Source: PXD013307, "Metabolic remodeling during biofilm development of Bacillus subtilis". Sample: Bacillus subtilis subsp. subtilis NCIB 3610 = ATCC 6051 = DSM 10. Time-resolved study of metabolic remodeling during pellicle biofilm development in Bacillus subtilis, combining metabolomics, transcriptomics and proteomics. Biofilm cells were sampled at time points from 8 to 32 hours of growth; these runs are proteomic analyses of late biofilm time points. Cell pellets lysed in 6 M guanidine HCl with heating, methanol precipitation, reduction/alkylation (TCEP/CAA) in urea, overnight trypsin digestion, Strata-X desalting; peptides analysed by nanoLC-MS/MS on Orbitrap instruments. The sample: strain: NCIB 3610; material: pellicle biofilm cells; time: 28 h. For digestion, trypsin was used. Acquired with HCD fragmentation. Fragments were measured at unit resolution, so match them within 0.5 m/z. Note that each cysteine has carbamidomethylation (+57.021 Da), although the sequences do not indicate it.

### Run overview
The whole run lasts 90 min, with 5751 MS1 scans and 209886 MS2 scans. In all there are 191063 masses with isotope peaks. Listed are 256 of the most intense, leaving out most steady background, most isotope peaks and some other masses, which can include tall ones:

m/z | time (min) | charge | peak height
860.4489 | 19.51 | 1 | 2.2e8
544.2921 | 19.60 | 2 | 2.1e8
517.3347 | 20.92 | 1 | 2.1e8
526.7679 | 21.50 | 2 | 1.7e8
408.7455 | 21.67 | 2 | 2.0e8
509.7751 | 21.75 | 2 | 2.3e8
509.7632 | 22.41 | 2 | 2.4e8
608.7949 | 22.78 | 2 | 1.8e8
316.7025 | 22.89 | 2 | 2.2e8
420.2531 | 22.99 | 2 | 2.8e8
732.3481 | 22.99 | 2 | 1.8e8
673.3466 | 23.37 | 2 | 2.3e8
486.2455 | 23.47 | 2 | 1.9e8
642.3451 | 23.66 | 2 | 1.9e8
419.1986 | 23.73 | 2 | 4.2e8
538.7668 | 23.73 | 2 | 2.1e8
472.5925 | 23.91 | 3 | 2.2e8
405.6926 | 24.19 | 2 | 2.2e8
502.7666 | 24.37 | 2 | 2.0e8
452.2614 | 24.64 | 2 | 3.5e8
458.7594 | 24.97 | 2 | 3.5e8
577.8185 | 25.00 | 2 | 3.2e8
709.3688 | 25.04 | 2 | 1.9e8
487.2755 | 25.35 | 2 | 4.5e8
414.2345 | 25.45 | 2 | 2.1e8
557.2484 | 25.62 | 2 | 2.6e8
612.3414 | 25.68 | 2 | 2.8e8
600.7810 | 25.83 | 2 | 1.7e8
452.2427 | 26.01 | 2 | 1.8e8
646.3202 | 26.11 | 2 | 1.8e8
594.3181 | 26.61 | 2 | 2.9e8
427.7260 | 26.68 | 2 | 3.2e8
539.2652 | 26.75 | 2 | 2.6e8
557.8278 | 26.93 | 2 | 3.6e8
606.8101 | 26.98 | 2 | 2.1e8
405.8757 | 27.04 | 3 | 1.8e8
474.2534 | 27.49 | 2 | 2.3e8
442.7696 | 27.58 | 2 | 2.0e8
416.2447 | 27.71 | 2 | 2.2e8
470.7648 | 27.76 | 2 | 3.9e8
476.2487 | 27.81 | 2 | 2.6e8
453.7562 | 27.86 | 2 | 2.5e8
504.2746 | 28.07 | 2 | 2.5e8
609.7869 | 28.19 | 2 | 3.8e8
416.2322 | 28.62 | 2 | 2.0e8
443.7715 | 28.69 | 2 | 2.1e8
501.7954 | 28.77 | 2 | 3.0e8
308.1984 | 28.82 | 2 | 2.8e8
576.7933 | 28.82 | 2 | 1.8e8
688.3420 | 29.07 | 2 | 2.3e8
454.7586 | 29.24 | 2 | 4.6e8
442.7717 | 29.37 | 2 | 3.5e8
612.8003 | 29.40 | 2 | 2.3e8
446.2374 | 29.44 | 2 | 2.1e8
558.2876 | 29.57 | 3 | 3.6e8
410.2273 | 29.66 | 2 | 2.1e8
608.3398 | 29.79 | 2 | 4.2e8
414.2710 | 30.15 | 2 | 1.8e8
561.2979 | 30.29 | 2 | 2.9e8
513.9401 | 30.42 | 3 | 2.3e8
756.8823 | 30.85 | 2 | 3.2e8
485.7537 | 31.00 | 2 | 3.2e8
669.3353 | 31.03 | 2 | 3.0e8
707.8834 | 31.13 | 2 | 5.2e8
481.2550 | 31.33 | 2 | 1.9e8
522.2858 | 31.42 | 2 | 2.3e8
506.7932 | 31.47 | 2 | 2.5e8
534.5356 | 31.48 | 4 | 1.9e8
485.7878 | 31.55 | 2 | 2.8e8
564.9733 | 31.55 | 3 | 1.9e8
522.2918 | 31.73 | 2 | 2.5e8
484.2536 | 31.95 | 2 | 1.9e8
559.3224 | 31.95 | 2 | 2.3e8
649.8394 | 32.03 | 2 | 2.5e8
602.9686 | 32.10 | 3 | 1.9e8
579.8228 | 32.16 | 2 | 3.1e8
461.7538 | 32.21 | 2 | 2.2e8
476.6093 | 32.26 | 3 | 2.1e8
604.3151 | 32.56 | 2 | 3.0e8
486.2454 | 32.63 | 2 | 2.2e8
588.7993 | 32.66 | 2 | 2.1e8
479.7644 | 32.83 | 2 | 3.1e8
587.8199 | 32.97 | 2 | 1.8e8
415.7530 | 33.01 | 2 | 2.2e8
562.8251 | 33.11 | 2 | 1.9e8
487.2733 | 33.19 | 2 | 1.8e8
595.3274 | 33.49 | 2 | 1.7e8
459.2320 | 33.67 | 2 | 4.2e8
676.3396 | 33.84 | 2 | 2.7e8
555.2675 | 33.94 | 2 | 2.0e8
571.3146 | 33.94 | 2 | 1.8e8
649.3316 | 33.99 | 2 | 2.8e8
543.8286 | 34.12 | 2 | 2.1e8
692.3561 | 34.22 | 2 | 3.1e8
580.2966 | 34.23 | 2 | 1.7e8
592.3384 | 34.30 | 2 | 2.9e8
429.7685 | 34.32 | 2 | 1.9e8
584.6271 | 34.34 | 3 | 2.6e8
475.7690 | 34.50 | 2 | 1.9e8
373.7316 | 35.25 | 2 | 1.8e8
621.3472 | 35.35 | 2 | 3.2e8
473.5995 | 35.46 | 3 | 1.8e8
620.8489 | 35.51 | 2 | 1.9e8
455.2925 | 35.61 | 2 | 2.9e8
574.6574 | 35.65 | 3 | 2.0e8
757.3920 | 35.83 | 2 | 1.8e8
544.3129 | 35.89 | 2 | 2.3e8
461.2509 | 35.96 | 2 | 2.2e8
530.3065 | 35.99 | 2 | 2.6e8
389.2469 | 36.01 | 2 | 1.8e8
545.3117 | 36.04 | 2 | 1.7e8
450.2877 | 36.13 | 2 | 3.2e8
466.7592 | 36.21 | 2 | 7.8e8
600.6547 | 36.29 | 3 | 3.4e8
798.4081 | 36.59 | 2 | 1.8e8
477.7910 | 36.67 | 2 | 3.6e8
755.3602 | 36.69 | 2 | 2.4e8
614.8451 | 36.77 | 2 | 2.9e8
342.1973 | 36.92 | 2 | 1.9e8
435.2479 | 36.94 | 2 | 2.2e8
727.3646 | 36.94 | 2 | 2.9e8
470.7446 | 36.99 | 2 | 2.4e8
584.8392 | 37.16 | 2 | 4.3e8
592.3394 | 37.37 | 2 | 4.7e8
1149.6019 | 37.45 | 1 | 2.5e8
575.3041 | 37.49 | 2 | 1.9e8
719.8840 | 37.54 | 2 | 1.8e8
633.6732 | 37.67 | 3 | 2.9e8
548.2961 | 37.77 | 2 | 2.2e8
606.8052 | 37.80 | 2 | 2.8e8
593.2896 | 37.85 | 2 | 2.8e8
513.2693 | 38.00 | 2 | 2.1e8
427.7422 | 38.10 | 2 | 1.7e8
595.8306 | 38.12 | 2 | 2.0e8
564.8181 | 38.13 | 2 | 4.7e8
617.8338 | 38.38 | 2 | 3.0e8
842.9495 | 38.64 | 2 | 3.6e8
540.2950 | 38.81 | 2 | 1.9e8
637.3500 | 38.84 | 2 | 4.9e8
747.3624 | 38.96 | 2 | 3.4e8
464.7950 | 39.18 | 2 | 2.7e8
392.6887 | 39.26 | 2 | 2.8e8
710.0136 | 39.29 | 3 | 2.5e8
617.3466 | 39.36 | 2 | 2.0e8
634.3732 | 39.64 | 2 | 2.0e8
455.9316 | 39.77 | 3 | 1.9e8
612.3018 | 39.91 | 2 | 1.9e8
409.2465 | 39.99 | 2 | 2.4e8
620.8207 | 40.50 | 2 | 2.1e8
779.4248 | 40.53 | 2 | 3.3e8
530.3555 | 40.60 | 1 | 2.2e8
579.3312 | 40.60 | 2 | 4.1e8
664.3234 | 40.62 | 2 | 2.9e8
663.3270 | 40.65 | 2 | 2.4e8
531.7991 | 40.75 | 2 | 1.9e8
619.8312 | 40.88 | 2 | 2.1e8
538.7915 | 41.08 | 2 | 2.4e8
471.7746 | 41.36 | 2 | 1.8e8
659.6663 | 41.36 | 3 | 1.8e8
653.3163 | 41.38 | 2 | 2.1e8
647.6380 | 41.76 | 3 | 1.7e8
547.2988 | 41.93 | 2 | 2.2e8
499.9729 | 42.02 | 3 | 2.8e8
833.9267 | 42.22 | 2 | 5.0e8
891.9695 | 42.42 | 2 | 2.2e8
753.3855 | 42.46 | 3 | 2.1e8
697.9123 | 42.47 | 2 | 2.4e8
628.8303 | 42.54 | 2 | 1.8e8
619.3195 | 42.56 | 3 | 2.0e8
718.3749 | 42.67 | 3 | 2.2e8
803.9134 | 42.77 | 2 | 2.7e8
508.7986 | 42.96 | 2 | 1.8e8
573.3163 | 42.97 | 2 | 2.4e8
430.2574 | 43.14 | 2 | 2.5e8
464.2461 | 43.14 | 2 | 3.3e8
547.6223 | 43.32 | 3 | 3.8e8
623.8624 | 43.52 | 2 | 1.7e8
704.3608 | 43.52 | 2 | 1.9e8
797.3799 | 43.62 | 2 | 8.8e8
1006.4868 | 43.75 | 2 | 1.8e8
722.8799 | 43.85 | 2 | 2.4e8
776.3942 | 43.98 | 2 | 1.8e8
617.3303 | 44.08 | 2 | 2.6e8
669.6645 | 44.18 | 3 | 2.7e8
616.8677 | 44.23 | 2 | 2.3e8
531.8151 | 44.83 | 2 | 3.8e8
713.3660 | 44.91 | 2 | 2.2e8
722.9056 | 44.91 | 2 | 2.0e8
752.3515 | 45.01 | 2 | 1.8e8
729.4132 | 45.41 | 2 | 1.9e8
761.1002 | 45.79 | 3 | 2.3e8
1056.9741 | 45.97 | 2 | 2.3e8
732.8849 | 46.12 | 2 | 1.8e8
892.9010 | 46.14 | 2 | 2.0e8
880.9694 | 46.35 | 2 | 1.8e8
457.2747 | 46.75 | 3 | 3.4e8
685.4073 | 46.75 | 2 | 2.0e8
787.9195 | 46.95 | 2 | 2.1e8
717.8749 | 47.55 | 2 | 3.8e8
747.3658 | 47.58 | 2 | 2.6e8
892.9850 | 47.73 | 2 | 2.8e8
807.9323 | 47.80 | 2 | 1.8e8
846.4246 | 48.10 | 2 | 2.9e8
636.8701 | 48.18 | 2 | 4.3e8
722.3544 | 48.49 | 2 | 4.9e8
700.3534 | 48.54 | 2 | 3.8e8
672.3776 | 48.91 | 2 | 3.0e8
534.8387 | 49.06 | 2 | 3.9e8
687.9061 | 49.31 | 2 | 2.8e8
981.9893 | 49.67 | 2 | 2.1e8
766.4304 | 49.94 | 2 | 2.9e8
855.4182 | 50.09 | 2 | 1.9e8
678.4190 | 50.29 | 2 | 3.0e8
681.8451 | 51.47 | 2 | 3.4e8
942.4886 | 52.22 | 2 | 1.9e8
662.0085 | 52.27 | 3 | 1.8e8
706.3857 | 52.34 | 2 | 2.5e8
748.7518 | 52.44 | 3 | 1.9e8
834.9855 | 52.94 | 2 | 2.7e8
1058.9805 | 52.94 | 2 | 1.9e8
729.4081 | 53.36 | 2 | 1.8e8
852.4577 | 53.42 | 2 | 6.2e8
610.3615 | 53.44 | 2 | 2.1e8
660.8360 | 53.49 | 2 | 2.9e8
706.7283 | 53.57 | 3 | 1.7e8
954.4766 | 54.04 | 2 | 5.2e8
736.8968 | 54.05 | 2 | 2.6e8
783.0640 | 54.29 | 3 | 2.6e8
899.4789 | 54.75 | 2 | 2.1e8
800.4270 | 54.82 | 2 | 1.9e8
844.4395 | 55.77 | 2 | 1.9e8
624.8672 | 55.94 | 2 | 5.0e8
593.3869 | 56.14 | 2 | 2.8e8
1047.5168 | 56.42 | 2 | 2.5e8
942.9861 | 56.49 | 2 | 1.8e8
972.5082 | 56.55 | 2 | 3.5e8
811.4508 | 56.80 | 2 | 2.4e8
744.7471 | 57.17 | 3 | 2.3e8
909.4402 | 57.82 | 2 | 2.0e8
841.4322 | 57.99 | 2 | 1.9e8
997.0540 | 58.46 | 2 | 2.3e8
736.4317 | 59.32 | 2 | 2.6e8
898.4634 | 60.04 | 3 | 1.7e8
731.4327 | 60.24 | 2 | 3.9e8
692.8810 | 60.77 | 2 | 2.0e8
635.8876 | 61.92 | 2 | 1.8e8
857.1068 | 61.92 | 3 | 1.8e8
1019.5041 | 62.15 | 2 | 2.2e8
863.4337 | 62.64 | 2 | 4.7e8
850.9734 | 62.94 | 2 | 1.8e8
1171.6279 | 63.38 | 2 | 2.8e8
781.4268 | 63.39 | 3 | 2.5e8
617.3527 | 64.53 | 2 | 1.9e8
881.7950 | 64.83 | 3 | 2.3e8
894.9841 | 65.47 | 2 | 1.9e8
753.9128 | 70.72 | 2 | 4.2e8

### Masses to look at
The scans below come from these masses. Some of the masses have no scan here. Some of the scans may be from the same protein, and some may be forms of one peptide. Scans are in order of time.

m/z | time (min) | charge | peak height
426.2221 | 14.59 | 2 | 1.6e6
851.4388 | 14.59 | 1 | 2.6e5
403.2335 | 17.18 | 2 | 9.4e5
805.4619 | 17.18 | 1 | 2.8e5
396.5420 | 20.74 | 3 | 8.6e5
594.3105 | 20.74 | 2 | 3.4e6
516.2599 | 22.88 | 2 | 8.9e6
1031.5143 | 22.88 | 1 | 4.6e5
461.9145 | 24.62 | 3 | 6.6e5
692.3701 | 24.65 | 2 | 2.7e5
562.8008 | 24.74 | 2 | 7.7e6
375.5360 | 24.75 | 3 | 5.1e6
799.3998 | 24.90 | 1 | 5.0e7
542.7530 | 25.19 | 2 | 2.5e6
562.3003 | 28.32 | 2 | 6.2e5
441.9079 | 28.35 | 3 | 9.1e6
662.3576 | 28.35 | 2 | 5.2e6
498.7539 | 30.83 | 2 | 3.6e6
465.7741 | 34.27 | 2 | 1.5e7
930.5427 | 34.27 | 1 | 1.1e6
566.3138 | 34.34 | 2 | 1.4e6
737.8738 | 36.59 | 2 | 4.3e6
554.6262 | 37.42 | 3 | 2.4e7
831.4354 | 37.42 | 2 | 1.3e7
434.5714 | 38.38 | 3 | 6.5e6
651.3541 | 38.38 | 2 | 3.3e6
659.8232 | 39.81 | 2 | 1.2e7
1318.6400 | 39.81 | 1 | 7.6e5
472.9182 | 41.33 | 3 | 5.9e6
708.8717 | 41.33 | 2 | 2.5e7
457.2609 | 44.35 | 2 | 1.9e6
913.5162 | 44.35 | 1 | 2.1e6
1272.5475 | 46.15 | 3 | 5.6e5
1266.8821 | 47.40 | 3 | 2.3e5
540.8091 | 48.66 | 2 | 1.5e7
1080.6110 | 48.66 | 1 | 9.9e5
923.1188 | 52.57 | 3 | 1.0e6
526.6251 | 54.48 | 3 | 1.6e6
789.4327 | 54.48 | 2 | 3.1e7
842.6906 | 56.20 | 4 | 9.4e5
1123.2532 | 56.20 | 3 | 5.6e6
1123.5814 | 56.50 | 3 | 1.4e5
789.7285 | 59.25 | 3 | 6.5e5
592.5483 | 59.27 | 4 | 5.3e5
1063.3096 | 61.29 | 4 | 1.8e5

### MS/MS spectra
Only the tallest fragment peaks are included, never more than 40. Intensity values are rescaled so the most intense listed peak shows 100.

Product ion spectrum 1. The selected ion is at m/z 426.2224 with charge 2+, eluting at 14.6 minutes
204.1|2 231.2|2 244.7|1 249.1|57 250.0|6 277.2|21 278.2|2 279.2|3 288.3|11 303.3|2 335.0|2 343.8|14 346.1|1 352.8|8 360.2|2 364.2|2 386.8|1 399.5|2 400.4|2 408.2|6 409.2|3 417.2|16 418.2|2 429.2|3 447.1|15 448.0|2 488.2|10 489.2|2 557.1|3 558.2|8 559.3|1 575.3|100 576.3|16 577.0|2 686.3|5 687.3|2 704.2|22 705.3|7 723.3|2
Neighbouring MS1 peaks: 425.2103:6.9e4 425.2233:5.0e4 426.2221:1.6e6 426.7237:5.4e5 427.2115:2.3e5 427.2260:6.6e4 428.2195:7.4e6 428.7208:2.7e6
Proposed peptide: FESANRK (99%)
Peak labels:
575.3 y5
249.1 a2
704.2 y6
277.2 b2
576.3 y5 13C
343.8 y6-H2O++
288.3 y5++
488.2 y4
352.8 y6++
705.3 b6
686.3 y6-H2O
279.2 y5-H2O++
364.2 b3
489.2 y4 13C

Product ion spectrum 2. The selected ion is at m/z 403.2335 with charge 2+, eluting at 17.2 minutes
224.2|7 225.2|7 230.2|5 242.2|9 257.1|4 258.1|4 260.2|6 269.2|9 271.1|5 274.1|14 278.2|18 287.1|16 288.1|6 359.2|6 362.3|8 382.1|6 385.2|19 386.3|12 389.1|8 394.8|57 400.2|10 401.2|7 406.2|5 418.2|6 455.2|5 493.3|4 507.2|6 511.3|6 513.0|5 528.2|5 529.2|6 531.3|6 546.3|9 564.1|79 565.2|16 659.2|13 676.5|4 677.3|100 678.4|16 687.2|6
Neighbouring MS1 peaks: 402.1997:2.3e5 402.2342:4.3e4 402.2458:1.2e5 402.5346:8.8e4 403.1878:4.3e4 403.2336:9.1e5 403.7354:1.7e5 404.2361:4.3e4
Proposed peptide: KLGTQMK (99%)
Peak labels:
677.3 y6
564.1 y5
278.2 y2
565.2 y5 13C
678.4 y6 13C
659.2 b6
400.2 b4
546.3 y5-H2O
242.2 b2
389.1 y3-NH3
224.2 b2-H2O
507.2 y4
382.1 b4-H2O
260.2 y2-H2O
511.3 b5-NH3
406.2 y3
528.2 b5
271.1 a3

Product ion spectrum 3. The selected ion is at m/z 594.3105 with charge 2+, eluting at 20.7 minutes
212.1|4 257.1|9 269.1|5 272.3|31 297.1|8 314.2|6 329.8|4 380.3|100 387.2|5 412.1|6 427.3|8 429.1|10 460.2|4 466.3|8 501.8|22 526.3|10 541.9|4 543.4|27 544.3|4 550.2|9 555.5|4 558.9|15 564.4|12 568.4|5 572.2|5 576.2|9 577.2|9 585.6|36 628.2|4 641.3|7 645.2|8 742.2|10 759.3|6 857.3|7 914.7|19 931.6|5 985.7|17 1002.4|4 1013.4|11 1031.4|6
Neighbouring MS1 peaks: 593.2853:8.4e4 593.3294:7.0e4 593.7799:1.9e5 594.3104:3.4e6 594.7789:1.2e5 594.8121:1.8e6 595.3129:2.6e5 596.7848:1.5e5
Proposed peptide: ANAGDTDVLRR (99%)
Peak labels:
380.3 y6++
585.6 prec-H2O++
543.4 y4
501.8 y9++
558.9 y10++
1013.4 b10
526.3 y4-NH3
429.1 b5
257.1 b3
427.3 y3-NH3
466.3 y8++
645.2 b7
297.1 b4-NH3
641.3 y5-NH3
857.3 b9
759.3 y6
412.1 b5-NH3
544.3 y4 13C
628.2 b7-NH3
1002.4 y9
329.8 y5++

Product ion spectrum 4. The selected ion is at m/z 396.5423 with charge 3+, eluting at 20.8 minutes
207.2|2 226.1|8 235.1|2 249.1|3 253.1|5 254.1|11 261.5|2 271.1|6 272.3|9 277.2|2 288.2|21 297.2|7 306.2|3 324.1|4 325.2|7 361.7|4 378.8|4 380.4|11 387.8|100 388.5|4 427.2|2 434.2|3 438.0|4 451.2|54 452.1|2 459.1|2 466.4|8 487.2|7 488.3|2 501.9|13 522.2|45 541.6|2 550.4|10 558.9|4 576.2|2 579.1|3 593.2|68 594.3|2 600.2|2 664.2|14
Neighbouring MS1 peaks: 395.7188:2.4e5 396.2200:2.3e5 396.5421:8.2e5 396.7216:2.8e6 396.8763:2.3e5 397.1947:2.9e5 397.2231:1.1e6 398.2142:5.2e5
The same neutral mass as scan 3, at another charge and at about the same time. The peaks in common include that scan's y6++, y8++, y9++ and y10++.
Proposed peptide: ANAGDTDVLRR (90%)
Peak labels:
501.9 y9++
254.1 y6+++
380.4 y6++
272.3 y4++
466.4 y8++
297.2 b4-NH3
438.0 y7++
558.9 y10++

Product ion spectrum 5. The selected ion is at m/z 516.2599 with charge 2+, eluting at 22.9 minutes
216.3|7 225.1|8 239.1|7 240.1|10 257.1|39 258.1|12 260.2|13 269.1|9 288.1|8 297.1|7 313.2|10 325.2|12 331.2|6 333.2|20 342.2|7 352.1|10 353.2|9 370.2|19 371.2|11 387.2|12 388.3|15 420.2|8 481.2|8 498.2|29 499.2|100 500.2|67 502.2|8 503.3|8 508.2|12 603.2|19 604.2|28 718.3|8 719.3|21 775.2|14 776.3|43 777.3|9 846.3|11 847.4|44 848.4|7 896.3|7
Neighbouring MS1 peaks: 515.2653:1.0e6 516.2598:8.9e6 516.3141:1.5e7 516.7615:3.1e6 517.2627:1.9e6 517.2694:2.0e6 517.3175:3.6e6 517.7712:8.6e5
Compared with scan 3, the neutral mass is about 156.10 Da lighter. The peaks in common include scan 3's b3. Shifted by that mass, divided by the ion's charge: that scan's y4 to 387.2 (y3 here), y6 to 603.2 (y5 here), y8++ to 388.3 (y7++ here), y9 to 846.3 (y8 here).
Proposed peptide: ANAGDTDVLR (99%)
Peak labels:
257.1 b3
370.2 y3-NH3
603.2 y5
388.3 y7++
775.2 y7
387.2 y3
846.3 y8
240.1 b3-NH3
288.1 y2
502.2 y4
718.3 y6
297.1 b4-NH3
239.1 b3-H2O

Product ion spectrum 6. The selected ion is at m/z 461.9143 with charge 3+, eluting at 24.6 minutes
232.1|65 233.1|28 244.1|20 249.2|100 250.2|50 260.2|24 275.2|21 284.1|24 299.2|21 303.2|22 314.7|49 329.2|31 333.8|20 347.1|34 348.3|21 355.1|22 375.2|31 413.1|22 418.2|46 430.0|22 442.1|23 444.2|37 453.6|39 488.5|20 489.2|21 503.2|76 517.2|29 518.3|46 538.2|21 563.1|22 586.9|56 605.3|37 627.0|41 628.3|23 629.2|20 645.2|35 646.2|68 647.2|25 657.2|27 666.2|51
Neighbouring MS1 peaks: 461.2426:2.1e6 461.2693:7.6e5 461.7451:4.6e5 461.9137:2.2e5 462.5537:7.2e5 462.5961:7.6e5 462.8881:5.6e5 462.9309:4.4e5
Proposed peptide: MKESELYSLRK (99%)
Peak labels:
503.2 y4
232.1 a2
666.2 y5
627.0 y10++
605.3 b5
260.2 b2
303.2 y2 or b5++
563.1 y9++
333.8 y5++

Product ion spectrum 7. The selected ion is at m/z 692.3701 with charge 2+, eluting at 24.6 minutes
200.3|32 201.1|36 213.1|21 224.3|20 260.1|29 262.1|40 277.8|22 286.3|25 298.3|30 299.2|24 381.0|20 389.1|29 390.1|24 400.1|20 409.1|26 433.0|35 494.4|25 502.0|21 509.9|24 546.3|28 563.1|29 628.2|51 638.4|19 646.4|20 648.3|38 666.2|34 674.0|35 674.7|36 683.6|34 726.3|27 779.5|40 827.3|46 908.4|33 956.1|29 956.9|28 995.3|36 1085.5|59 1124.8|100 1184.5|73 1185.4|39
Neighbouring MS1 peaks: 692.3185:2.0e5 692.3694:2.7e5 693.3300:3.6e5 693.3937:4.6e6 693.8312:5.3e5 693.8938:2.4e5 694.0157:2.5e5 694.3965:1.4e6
The same neutral mass as scan 6, in a different charge state and at about the same time. Shared peaks include scan 6's b2, y5 and y9++.
Proposed peptide: MKESELYSLRK (99%)
Peak labels:
1124.8 y9
779.5 y6
995.3 y8
683.6 prec-H2O++
666.2 y5
908.4 y7
260.1 b2
389.1 b3
563.1 y9++

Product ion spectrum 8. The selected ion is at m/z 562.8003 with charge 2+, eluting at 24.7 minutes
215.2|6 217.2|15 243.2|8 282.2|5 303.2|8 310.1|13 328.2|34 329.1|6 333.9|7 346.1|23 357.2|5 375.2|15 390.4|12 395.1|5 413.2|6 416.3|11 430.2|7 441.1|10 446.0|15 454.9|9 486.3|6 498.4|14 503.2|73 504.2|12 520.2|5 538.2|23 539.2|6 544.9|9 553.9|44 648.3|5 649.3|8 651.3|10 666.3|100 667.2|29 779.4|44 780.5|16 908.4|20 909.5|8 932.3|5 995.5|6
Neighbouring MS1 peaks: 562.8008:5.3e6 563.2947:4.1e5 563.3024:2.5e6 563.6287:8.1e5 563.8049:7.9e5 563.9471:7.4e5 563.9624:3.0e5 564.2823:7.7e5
Relative to scan 6, the neutral mass is about 259.14 Da lighter. Recurring here: that scan's y4, y5 and y5++. Shifted by that mass: that scan's b5 to 346.1 (b3 here).
Proposed peptide: ESELYSLRK (99%)
Peak labels:
666.3 y5
503.2 y4
779.4 y6
553.9 prec-H2O++
328.2 b3-H2O
667.2 y5 13C
346.1 b3
908.4 y7
780.5 y6 13C
446.0 y7-H2O++
217.2 b2
498.4 y8++
504.2 y4 13C
390.4 y6++
416.3 y3
441.1 b4-H2O
454.9 y7++
303.2 y2
649.3 y5-NH3
909.5 y7 13C
243.2 y4-H2O++
333.9 y5++
995.5 y8
486.3 y4-NH3
648.3 y5-H2O

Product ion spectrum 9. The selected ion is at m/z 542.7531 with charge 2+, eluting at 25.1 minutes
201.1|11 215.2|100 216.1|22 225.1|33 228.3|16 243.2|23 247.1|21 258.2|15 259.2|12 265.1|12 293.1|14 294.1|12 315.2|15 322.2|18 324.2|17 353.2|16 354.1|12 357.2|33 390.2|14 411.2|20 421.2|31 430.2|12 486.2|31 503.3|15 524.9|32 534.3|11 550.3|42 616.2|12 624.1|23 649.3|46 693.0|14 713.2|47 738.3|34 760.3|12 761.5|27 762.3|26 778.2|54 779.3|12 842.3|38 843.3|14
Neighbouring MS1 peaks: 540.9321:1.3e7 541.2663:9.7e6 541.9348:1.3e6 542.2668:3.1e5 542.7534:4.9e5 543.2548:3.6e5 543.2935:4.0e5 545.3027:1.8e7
Proposed peptide: EIEYEVM[Oxidation]R (99%)
Peak labels:
215.2 a2
713.2 y5
550.3 y4
842.3 y6
357.2 y5++
225.1 b2-H2O
421.2 y3
243.2 b2
322.2 y2
843.3 y6 13C

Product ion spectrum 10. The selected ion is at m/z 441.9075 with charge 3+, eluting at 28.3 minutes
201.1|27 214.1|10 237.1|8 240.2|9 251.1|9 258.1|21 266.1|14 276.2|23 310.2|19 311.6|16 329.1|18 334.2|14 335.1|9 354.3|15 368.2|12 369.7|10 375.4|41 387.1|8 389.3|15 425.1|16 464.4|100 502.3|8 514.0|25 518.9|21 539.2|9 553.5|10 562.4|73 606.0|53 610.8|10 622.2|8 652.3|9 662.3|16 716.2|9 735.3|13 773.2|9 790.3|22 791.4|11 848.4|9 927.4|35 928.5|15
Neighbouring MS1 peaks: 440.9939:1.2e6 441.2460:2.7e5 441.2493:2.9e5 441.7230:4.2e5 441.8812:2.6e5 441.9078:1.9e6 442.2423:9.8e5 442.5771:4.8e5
Proposed peptide: LSPVHQCLLEK (99%)
Peak labels:
464.4 y7++
562.4 y9++
606.0 y10++
375.4 y9+++
927.4 y7
201.1 b2
514.0 y8++
276.2 y2
790.3 y6
258.1 y2-H2O
662.3 y5 or b6
389.3 y3
928.5 y7 13C
791.4 y6 13C
502.3 y4

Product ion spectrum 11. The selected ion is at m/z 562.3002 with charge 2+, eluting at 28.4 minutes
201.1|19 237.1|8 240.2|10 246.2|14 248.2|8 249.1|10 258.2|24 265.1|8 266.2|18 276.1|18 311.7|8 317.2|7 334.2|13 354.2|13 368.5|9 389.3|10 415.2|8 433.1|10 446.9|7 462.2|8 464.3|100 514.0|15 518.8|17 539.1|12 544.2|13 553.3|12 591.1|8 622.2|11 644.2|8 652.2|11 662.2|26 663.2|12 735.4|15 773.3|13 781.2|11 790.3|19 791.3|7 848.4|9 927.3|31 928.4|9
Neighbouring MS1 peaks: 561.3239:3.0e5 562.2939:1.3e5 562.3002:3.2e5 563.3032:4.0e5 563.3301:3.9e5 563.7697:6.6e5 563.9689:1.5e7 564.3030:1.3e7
Against scan 10, this peptide measures about 200.11 Da lighter. Recurring here: scan 10's y2, y3, y6, y7, y7++ and y8++.
Proposed peptide: PVHQCLLEK (99%)
Peak labels:
464.3 y7++
927.3 y7
662.2 y5
790.3 y6
276.1 y2
514.0 y8++
735.4 b6
334.2 b3
773.3 y6-NH3
553.3 prec-H2O++
663.2 y5 13C
622.2 b5
389.3 y3
848.4 b7
928.4 y7 13C
462.2 b4
644.2 y5-H2O
311.7 b5++
791.3 y6 13C
317.2 b3-NH3

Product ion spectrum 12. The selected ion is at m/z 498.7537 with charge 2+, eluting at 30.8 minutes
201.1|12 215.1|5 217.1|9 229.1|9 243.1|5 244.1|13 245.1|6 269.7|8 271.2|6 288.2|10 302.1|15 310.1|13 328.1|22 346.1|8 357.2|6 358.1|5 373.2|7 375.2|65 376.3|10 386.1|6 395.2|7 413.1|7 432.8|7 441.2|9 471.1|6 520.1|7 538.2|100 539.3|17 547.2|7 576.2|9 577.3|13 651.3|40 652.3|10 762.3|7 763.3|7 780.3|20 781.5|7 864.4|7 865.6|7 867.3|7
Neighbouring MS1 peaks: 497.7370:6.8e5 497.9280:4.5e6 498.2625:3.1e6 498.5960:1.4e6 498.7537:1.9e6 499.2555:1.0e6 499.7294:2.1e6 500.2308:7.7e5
Against scan 8, this peptide measures about 128.09 Da lighter. Shared peaks include scan 8's b2 and b3. Moved by the same mass, divided by the ion's charge: scan 8's y3 to 288.2 (y2 here), y4 to 375.2 (y3 here), y5 to 538.2 (y4 here), y5++ to 269.7 (y4++ here), y6 to 651.3 (y5 here).
Proposed peptide: ESELYSLR (99%)
Peak labels:
538.2 y4
375.2 y3
651.3 y5
328.1 b3-H2O
780.3 y6
539.3 y4 13C
652.3 y5 13C
288.2 y2
376.3 y3 13C
217.1 b2
441.2 b4-H2O
346.1 b3
269.7 y4++
762.3 y6-H2O
867.3 y7
781.5 y6 13C
271.2 y2-NH3
357.2 y3-H2O

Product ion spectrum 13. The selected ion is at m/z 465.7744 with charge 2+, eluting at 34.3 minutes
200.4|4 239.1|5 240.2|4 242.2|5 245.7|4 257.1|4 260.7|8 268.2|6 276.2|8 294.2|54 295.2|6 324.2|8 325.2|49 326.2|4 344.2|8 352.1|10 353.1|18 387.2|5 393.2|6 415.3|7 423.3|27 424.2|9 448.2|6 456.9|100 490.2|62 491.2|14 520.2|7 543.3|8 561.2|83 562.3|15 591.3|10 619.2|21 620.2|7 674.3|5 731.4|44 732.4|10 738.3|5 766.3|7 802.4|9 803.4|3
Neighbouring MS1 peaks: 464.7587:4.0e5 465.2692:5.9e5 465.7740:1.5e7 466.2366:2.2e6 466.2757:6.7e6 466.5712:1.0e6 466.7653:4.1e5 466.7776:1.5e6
Proposed peptide: QAGIAPVFK (99%)
Peak labels:
456.9 prec-H2O++
561.2 y5
490.2 y4
294.2 y2
731.4 y7
423.3 b5-H2O
619.2 b7-H2O
353.1 b4-NH3
562.3 y5 13C
491.2 y4 13C
732.4 y7 13C
352.1 b4-H2O
802.4 y8
543.3 y5-H2O
766.3 b8-H2O
520.2 b6-H2O
393.2 y3
674.3 y6
239.1 b3-H2O
245.7 y4++
257.1 b3
803.4 y8 13C

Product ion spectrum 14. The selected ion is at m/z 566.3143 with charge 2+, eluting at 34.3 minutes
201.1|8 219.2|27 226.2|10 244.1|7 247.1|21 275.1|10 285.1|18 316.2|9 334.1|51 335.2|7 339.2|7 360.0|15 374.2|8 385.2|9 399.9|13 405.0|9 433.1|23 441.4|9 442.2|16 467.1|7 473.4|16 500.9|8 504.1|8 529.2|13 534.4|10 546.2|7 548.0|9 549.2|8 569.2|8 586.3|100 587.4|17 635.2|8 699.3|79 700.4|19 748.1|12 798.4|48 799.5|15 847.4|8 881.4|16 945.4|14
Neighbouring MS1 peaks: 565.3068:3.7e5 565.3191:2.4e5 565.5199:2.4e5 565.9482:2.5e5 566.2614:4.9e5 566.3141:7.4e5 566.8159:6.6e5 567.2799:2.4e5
Proposed peptide: SVM[Oxidation]VLGSGPIR (99%)
Peak labels:
586.3 y6
699.3 y7
334.1 b3
798.4 y8
433.1 b4
700.4 y7 13C
587.4 y6 13C
473.4 y9++
442.2 y4
799.5 y8 13C
945.4 y9
399.9 y8++
529.2 y5
405.0 a4
385.2 y3
316.2 b3-H2O
569.2 y6-NH3
546.2 b5

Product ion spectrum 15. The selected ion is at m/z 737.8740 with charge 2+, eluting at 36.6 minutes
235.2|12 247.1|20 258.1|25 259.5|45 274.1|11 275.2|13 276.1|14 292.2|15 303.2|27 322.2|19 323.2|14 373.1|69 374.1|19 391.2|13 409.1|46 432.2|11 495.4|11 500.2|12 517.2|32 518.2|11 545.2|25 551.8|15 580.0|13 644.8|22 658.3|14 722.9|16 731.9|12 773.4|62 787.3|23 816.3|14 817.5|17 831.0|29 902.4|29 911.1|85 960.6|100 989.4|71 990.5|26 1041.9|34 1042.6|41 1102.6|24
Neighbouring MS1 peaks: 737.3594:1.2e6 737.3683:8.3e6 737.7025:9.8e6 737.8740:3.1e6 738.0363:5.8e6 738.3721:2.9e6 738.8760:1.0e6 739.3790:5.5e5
Proposed peptide: DAADISDELLEKR (99%)
Peak labels:
989.4 y8
373.1 b4
902.4 y7
303.2 y2
990.5 y8 13C
545.2 y4
258.1 b3
1102.6 y9
787.3 y6
644.8 y11++
374.1 b4 13C
551.8 y9++
658.3 y5
432.2 y3
495.4 y8++

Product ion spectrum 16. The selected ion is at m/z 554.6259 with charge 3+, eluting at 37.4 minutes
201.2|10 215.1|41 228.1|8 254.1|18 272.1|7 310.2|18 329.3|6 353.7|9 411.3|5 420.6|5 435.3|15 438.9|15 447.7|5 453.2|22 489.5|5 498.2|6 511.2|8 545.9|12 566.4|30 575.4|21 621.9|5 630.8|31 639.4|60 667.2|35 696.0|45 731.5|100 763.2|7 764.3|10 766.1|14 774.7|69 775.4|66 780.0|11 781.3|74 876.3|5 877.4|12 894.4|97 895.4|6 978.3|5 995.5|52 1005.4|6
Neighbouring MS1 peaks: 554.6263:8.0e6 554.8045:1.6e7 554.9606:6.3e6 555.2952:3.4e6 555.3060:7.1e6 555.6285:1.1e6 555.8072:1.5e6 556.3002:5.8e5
Proposed peptide: LSAIQQAEDRDLFR (99%)
Peak labels:
731.5 y12++
774.7 y13++
639.4 y10++
696.0 y11++
566.4 y9-H2O++
575.4 y9++
254.1 b3-H2O
435.3 y3
766.1 y13-H2O++
201.2 b2
353.7 y5++
272.1 b3
411.3 y6++

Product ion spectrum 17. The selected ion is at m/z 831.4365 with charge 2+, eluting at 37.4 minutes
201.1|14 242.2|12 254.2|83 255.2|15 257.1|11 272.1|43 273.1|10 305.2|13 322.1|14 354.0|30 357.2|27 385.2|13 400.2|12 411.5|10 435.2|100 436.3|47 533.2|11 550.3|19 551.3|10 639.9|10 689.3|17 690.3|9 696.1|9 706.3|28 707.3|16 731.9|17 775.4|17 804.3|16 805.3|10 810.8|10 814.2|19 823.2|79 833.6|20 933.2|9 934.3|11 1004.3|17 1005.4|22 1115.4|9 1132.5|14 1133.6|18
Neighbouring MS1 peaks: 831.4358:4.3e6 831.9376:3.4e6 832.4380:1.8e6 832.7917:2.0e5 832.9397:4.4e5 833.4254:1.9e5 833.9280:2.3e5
Same neutral mass as scan 16, at another charge and at about the same time. Recurring here: that scan's b2, b3, y3, y11++ and y12++.
Proposed peptide: LSAIQQAEDRDLFR (99%)
Peak labels:
435.2 y3
254.2 b3-H2O
272.1 b3
706.3 y5
357.2 a4
550.3 y4
689.3 y5-NH3
731.9 y12++
804.3 y6-NH3
707.3 y5 13C
1132.5 y9-NH3
322.1 y2
201.1 b2
385.2 b4
533.2 y4-NH3
805.3 y6-NH3 13C
696.1 y11++
690.3 y5-NH3 13C

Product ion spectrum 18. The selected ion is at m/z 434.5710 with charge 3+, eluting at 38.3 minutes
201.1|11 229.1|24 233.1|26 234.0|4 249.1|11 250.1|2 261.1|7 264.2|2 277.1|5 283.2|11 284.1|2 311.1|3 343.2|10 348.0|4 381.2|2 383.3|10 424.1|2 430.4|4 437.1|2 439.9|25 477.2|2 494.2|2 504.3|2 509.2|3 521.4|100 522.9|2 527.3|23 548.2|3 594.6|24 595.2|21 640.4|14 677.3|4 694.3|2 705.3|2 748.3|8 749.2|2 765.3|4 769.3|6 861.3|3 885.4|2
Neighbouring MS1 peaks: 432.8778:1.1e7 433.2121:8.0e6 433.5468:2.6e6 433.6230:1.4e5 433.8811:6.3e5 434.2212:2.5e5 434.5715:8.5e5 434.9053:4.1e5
Proposed peptide: LFYLAEAYRR (99%)
Peak labels:
521.4 y8++
233.1 a2
439.9 y7++
594.6 y9++
283.2 y4++
383.3 y6++
748.3 y6-NH3
261.1 b2
765.3 y6
677.3 y5-NH3
509.2 a4
749.2 y6-NH3 13C
694.3 y5

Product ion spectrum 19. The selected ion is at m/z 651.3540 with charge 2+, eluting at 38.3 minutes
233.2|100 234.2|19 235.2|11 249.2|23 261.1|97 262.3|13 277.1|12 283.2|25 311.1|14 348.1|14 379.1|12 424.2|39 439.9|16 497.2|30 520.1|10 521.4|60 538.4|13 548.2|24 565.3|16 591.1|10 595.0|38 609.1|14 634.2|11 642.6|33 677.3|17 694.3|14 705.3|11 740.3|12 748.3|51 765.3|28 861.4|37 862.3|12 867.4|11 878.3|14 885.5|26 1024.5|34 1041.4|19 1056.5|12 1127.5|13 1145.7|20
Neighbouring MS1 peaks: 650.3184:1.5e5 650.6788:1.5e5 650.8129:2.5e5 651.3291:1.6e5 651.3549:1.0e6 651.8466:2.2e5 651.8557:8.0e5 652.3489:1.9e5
The same neutral mass as scan 18, in a different charge state and at about the same time. The peaks in common include that scan's b2, y5, y6, y7++, y8++ and y9++.
Proposed peptide: LFYLAEAYRR (99%)
Peak labels:
233.2 a2
261.1 b2
521.4 y8++
748.3 y6-NH3
424.2 b3
595.0 y9++
861.4 y7-NH3
642.6 prec-H2O++
765.3 y6
548.2 y4-NH3
1041.4 y8
677.3 y5-NH3
565.3 y4
439.9 y7++
878.3 y7
694.3 y5
348.1 y5++
1127.5 b9
862.3 y7-NH3 13C

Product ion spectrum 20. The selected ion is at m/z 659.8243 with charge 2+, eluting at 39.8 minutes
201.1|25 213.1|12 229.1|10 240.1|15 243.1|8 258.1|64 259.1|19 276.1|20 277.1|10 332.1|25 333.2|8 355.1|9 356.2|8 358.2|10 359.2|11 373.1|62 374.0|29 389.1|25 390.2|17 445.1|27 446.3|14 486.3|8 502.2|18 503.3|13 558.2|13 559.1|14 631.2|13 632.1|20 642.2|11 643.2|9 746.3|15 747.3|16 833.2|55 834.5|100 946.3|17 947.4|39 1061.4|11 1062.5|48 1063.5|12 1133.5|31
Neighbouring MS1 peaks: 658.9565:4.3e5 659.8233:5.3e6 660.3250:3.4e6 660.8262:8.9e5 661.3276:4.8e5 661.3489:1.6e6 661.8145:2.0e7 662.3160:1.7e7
Against scan 15, the neutral mass is about 156.10 Da lighter. The peaks in common include that scan's b3 and b4. Moved by the same mass: scan 15's y3 to 276.1 (y2 here), y4 to 389.1 (y3 here), y5 to 502.2 (y4 here), y6 to 631.2 (y5 here), y7 to 746.3 (y6 here).
Proposed peptide: DAADISDELLEK (99%)
Peak labels:
258.1 b3
373.1 b4
833.2 y7
389.1 y3
276.1 y2
502.2 y4
946.3 y8
240.1 b3-H2O
746.3 y6
631.2 y5
1061.4 y9
355.1 b4-H2O
486.3 b5

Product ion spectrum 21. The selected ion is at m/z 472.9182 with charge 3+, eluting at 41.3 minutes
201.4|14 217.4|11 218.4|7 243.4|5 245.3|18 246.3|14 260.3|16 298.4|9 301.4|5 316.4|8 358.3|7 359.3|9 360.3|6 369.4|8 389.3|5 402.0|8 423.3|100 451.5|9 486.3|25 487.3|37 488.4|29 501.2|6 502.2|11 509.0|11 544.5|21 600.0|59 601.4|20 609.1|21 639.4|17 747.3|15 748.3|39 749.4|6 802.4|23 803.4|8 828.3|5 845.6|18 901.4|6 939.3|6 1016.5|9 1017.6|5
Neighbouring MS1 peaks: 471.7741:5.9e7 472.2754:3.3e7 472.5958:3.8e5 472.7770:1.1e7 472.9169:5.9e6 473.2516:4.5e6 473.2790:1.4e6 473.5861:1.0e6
Proposed peptide: SLEADVYHLELK (99%)
Peak labels:
600.0 y10-H2O++
802.4 y6
609.1 y10++
544.5 y9++
639.4 y5
260.3 y2
502.2 y4
509.0 y8++
451.5 y7++
1016.5 y8
402.0 y6++
803.4 y6 13C
901.4 y7
389.3 y3
301.4 y7+++
1017.6 y8 13C

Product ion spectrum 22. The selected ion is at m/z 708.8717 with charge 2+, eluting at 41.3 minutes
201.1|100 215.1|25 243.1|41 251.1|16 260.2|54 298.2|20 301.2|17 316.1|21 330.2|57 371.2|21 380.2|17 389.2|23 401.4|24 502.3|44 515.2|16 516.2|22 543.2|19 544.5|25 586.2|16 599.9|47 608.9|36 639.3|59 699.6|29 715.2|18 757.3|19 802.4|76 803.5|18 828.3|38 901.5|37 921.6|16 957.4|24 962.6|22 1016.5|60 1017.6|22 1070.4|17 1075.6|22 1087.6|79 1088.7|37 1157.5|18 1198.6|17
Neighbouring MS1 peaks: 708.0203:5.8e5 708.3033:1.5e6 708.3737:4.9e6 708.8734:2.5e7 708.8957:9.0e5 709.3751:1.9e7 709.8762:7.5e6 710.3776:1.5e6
Same neutral mass as scan 21, in a different charge state and at about the same time. Recurring here: that scan's y3, y4, y5, y6, y7, y8, y9++ and y10++.
Proposed peptide: SLEADVYHLELK (99%)
Peak labels:
201.1 b2
1087.6 y9
802.4 y6
1016.5 y8
639.3 y5
330.2 b3
260.2 y2
502.3 y4
243.1 y2-NH3
901.5 y7
1088.7 y9 13C
608.9 y10++
699.6 prec-H2O++
544.5 y9++
389.2 y3
516.2 b5
1017.6 y8 13C
371.2 y3-H2O
803.5 y6 13C
1157.5 b10
1198.6 y10-H2O
1070.4 y9-NH3

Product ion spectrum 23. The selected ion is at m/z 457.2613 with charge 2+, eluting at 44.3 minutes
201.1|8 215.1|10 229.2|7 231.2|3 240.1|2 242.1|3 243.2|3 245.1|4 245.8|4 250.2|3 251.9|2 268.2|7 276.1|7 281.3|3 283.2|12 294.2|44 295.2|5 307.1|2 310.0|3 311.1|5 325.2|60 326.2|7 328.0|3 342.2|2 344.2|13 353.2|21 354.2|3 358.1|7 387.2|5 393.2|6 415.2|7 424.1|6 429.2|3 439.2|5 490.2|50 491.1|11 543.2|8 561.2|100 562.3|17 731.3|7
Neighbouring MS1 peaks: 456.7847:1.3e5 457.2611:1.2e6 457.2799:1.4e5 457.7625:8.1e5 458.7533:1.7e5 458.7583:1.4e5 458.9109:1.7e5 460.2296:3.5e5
Compared with scan 13, this peptide measures about 17.03 Da lighter. The peaks in common include scan 13's y2, y3, y4 and y5. Shifted by that mass: that scan's b3 to 240.1.
Proposed peptide: [Gln->pyro-Glu]-QAGIAPVFK (99%)
Peak labels:
561.2 y5
325.2 a4
490.2 y4
294.2 y2
353.2 b4
562.3 y5 13C
491.1 y4 13C
276.1 y2-H2O
393.2 y3
424.1 b5
354.2 b4 13C
240.1 b3

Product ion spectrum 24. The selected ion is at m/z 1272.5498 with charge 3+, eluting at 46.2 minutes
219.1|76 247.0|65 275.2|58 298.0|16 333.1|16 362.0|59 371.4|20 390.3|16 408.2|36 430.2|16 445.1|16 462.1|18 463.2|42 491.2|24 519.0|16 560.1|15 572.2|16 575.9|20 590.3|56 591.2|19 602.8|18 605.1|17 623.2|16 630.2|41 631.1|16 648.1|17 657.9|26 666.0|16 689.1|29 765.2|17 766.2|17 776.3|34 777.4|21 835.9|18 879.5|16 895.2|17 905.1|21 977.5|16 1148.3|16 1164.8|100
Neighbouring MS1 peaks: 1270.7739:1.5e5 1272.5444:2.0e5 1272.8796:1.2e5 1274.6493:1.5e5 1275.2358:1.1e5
Proposed peptide: M[Oxidation]VDTCAAEFESETPYFYSTYEEENESVVTDKK selected as M+1 (98%)
Peak labels:
1164.8 y19++
219.1 a2
247.0 b2
362.0 b3
275.2 y2
590.3 y5
463.2 b4
776.3 y7
491.2 y4
777.4 y7 13C
591.2 y5 13C
835.9 y14++
765.2 b7
605.1 b5-H2O
445.1 b4-H2O
390.3 y3
623.2 b5
572.2 y5-H2O
879.5 y15++

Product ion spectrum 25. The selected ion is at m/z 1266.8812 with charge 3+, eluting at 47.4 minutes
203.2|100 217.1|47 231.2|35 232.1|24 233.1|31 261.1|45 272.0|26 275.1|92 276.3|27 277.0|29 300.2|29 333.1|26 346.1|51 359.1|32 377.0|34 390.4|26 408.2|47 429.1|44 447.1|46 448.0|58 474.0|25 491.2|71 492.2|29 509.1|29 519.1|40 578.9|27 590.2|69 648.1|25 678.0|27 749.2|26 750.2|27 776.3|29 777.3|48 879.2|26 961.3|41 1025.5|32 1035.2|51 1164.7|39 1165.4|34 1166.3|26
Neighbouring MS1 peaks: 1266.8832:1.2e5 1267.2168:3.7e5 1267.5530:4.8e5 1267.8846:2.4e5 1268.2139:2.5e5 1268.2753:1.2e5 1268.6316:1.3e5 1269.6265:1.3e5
Proposed peptide: MVDTCAAEFESETPYFYSTYEEENESVVTDKK (90%)
Peak labels:
203.2 a2
275.1 y2
491.2 y4
590.2 y5
346.1 b3
447.1 b4
429.1 b4-H2O
961.3 y16++
1164.7 y19++
231.2 b2
1025.5 b9
776.3 y7
492.2 y4 13C
678.0 b6
390.4 y3
749.2 b7

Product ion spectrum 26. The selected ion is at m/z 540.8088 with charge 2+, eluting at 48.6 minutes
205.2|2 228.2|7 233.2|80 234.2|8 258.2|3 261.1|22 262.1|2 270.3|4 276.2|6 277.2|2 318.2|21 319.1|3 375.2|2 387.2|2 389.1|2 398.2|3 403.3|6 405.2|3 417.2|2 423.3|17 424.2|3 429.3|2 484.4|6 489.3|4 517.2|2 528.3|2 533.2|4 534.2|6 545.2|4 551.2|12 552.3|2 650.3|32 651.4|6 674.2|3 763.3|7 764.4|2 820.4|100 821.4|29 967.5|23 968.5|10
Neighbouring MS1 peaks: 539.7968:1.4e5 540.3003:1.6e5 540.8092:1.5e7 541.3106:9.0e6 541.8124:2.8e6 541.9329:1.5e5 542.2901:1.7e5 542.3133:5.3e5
Proposed peptide: LFGIVQFEK (99%)
Peak labels:
820.4 y7
233.2 a2
650.3 y5
821.4 y7 13C
967.5 y8
261.1 b2
318.2 b3
423.3 y3
551.2 y4
968.5 y8 13C
763.3 y6
534.2 y4-NH3
651.4 y5 13C
484.4 y8++
533.2 y4-H2O
258.2 y2-H2O
405.2 y3-H2O
424.2 y3 13C
552.3 y4 13C
764.4 y6 13C

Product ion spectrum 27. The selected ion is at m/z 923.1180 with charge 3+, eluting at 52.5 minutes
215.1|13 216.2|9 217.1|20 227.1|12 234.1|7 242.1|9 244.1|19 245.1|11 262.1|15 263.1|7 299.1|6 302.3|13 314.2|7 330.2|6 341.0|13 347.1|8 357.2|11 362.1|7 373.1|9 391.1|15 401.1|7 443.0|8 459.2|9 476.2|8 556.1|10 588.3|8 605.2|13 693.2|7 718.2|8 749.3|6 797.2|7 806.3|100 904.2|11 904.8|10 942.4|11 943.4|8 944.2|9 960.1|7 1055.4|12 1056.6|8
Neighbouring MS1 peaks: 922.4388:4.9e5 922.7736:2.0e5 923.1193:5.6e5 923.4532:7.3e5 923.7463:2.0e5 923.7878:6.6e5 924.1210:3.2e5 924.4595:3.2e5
Proposed peptide: TLM[Oxidation]NELNEPVPESEIIHSLEEAEK (90%)
Peak labels:
806.3 y14++
605.2 y5 or b5
215.1 b2
1055.4 y9
904.2 y16++
942.4 y8
904.8 b16-H2O++ or b16-NH3++
459.2 b4-NH3 or y4-NH3
1056.6 y9 13C
588.3 b5-NH3 or y5-NH3
347.1 y3
362.1 b3

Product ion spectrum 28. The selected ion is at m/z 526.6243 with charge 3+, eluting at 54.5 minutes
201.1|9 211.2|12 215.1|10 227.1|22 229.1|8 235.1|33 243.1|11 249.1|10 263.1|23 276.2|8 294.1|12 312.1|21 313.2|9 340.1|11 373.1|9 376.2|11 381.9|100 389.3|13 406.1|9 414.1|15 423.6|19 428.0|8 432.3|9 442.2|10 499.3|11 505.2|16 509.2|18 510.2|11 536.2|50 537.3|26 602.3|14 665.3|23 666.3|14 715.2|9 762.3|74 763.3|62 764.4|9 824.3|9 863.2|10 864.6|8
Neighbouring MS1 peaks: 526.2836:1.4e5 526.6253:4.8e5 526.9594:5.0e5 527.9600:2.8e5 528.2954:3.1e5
Proposed peptide: VYIEPLTPEFLTR (99%)
Peak labels:
381.9 y6++
762.3 y6
536.2 y4
235.1 a2
263.1 b2
665.3 y5
505.2 b4
602.3 b5
389.3 y3
376.2 b3
432.3 y7++
276.2 y2

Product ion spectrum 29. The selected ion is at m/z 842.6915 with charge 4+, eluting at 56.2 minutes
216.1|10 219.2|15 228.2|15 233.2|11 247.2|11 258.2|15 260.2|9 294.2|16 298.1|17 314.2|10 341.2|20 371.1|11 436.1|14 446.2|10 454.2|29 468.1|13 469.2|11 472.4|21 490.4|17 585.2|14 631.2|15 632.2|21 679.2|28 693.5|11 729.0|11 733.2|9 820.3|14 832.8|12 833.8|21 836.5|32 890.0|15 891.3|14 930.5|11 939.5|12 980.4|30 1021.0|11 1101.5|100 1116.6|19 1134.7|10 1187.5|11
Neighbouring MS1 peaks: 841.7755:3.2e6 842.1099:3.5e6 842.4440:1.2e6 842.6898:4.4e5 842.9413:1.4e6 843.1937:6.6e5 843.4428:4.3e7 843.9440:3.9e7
Proposed peptide: FVSQIGFPVIVRPAYTLGGTGGGICSNETELK (90%)
Peak labels:
1101.5 b22-NH3++
980.4 y8
632.2 b6
490.4 y4
219.2 a2
820.3 y7
247.2 b2
1187.5 b11
371.1 y3-H2O
260.2 y2
733.2 y6

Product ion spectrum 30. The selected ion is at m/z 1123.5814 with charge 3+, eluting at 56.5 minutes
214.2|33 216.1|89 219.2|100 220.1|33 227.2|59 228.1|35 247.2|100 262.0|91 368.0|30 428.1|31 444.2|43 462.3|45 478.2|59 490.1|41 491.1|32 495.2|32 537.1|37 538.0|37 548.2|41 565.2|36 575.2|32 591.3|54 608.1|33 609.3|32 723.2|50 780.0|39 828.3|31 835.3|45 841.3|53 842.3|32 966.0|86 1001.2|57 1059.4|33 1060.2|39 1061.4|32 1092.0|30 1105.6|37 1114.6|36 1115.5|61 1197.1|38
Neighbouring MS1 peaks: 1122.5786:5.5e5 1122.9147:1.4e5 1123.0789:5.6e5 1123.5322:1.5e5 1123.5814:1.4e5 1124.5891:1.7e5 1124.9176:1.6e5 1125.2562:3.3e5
Proposed peptide: FVSQIGFPVIVRPAYTLGGTGGGICSNETELK selected as M+1 (20%); else FVSQIGFPVIVRPAYTLGGTGGGICSN[Deamidated]ETELK (20%)
Peak labels under the best match:
247.2 b2
219.2 a2
462.3 b4
490.1 y4
1197.1 y23++
575.2 b5

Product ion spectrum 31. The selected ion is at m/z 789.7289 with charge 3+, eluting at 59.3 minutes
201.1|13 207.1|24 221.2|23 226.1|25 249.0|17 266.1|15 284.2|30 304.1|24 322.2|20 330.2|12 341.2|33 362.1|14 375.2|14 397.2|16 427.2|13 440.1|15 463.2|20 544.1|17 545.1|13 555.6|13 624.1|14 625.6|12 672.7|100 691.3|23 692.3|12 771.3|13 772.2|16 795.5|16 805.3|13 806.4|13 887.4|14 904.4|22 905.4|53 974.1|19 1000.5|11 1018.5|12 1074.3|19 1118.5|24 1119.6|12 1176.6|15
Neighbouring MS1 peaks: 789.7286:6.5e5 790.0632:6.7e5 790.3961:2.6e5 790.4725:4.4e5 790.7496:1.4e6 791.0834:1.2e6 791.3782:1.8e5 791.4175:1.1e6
Proposed peptide: GYTVEDLHEFSAIDVFFLHK (99%)
Peak labels:
905.4 y7
284.2 y2
304.1 b3-H2O
691.3 y5
221.2 b2
322.2 b3
974.1 y16++
1074.3 y18++
544.1 y4
795.5 y13++
397.2 y3
266.1 y2-H2O
1176.6 y10
887.4 y7-H2O or a8
692.3 y5 13C
1018.5 y8
1000.5 y8-H2O

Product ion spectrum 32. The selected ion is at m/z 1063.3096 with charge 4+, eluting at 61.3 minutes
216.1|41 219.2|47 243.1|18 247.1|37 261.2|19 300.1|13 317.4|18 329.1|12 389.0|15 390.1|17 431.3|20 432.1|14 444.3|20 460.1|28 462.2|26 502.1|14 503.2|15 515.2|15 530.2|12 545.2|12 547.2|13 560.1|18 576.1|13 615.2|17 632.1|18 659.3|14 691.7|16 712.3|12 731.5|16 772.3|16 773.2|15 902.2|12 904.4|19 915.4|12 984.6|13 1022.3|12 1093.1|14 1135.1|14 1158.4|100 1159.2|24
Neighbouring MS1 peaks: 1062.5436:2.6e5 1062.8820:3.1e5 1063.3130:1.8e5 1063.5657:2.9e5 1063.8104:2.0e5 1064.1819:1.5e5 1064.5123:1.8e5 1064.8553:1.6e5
Proposed peptide: FVSQIGFPVIVRPAYTLGGTGGGICSNETELKEIVENGLK (90%)
Peak labels:
1158.4 y33+++
219.2 a2
216.1 y4++
247.1 b2
462.2 b4
431.3 y4
444.3 b4-H2O
243.1 y2-NH3
560.1 y5
615.2 b6-NH3
772.3 y7
659.3 y6
300.1 y3-NH3

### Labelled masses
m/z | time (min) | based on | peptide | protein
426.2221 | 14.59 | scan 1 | FESANRK | pyrAB
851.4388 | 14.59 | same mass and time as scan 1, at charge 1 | FESANRK | pyrAB
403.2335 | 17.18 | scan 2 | KLGTQMK | pyrAB
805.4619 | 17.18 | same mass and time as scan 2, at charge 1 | KLGTQMK | pyrAB
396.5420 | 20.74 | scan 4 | ANAGDTDVLRR | pyrAB
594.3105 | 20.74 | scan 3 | ANAGDTDVLRR | pyrAB
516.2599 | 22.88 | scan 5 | ANAGDTDVLR | pyrAB
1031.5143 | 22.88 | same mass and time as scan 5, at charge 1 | ANAGDTDVLR | pyrAB
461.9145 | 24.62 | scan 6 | MKESELYSLRK | pyrAB
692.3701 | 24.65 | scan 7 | MKESELYSLRK | pyrAB
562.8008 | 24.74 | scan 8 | ESELYSLRK | pyrAB
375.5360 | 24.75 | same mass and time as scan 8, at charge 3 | ESELYSLRK | pyrAB
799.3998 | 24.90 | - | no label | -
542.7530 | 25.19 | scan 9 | EIEYEVM[Oxidation]R | pyrAB (or a close relative)
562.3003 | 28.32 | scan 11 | PVHQCLLEK | pyrAB
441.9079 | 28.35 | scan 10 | LSPVHQCLLEK | pyrAB
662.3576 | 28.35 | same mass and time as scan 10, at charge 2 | LSPVHQCLLEK | pyrAB
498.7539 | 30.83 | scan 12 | ESELYSLR | pyrAB
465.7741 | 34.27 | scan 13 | QAGIAPVFK | pyrAB
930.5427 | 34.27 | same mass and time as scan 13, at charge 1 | QAGIAPVFK | pyrAB
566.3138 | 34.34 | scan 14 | SVM[Oxidation]VLGSGPIR | pyrAB
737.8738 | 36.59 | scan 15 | DAADISDELLEKR | pyrAB
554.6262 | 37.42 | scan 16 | LSAIQQAEDRDLFR | pyrAB
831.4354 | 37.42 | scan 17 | LSAIQQAEDRDLFR | pyrAB
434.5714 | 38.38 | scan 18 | LFYLAEAYRR | pyrAB
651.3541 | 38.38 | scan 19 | LFYLAEAYRR | pyrAB
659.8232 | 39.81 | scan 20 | DAADISDELLEK | pyrAB
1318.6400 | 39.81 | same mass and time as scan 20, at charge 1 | DAADISDELLEK | pyrAB
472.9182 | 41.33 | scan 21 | SLEADVYHLELK | pyrAB
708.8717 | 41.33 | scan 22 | SLEADVYHLELK | pyrAB
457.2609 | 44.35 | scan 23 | [Gln->pyro-Glu]-QAGIAPVFK | pyrAB
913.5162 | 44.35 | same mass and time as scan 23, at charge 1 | [Gln->pyro-Glu]-QAGIAPVFK | pyrAB
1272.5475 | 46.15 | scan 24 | M[Oxidation]VDTCAAEFESETPYFYSTYEEENESVVTDKK selected as M+1 | pyrAB
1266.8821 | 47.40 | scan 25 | MVDTCAAEFESETPYFYSTYEEENESVVTDKK | pyrAB
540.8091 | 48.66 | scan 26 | LFGIVQFEK | pyrAB
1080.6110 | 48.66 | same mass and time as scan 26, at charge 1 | LFGIVQFEK | pyrAB
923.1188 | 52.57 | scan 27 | TLM[Oxidation]NELNEPVPESEIIHSLEEAEK | pyrAB
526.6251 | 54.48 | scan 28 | VYIEPLTPEFLTR | pyrAB
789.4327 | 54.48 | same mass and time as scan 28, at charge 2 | VYIEPLTPEFLTR | pyrAB
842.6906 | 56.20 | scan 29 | FVSQIGFPVIVRPAYTLGGTGGGICSNETELK | pyrAB
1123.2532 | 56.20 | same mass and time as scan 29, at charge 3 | FVSQIGFPVIVRPAYTLGGTGGGICSNETELK | pyrAB
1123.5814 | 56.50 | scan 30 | FVSQIGFPVIVRPAYTLGGTGGGICSNETELK selected as M+1 (only a guess) | pyrAB, if the peptide is right
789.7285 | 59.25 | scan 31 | GYTVEDLHEFSAIDVFFLHK | pyrAB
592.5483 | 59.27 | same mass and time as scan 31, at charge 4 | GYTVEDLHEFSAIDVFFLHK | pyrAB
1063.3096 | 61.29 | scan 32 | FVSQIGFPVIVRPAYTLGGTGGGICSNETELKEIVENGLK | pyrAB

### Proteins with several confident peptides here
- Scans 1, 2, 3, 4, 5, 6, 7, 8, 9, 10, 11, 12, 13, 14, 15, 16, 17, 18, 19, 20, 21, 22, 23, 24, 25, 26, 27, 28, 29, 31 and 32: 24 peptides of Carbamoyl phosphate synthase pyrimidine-specific large chain (pyrAB, P25994). These scans cover residues 64-76, 120-208, 215-222, 365-377, 399-423, 432-470, 474-484 and 501-563 of its 1071 residues. 1 of the peptides could also come from a close relative. Scan 30 may belong here too.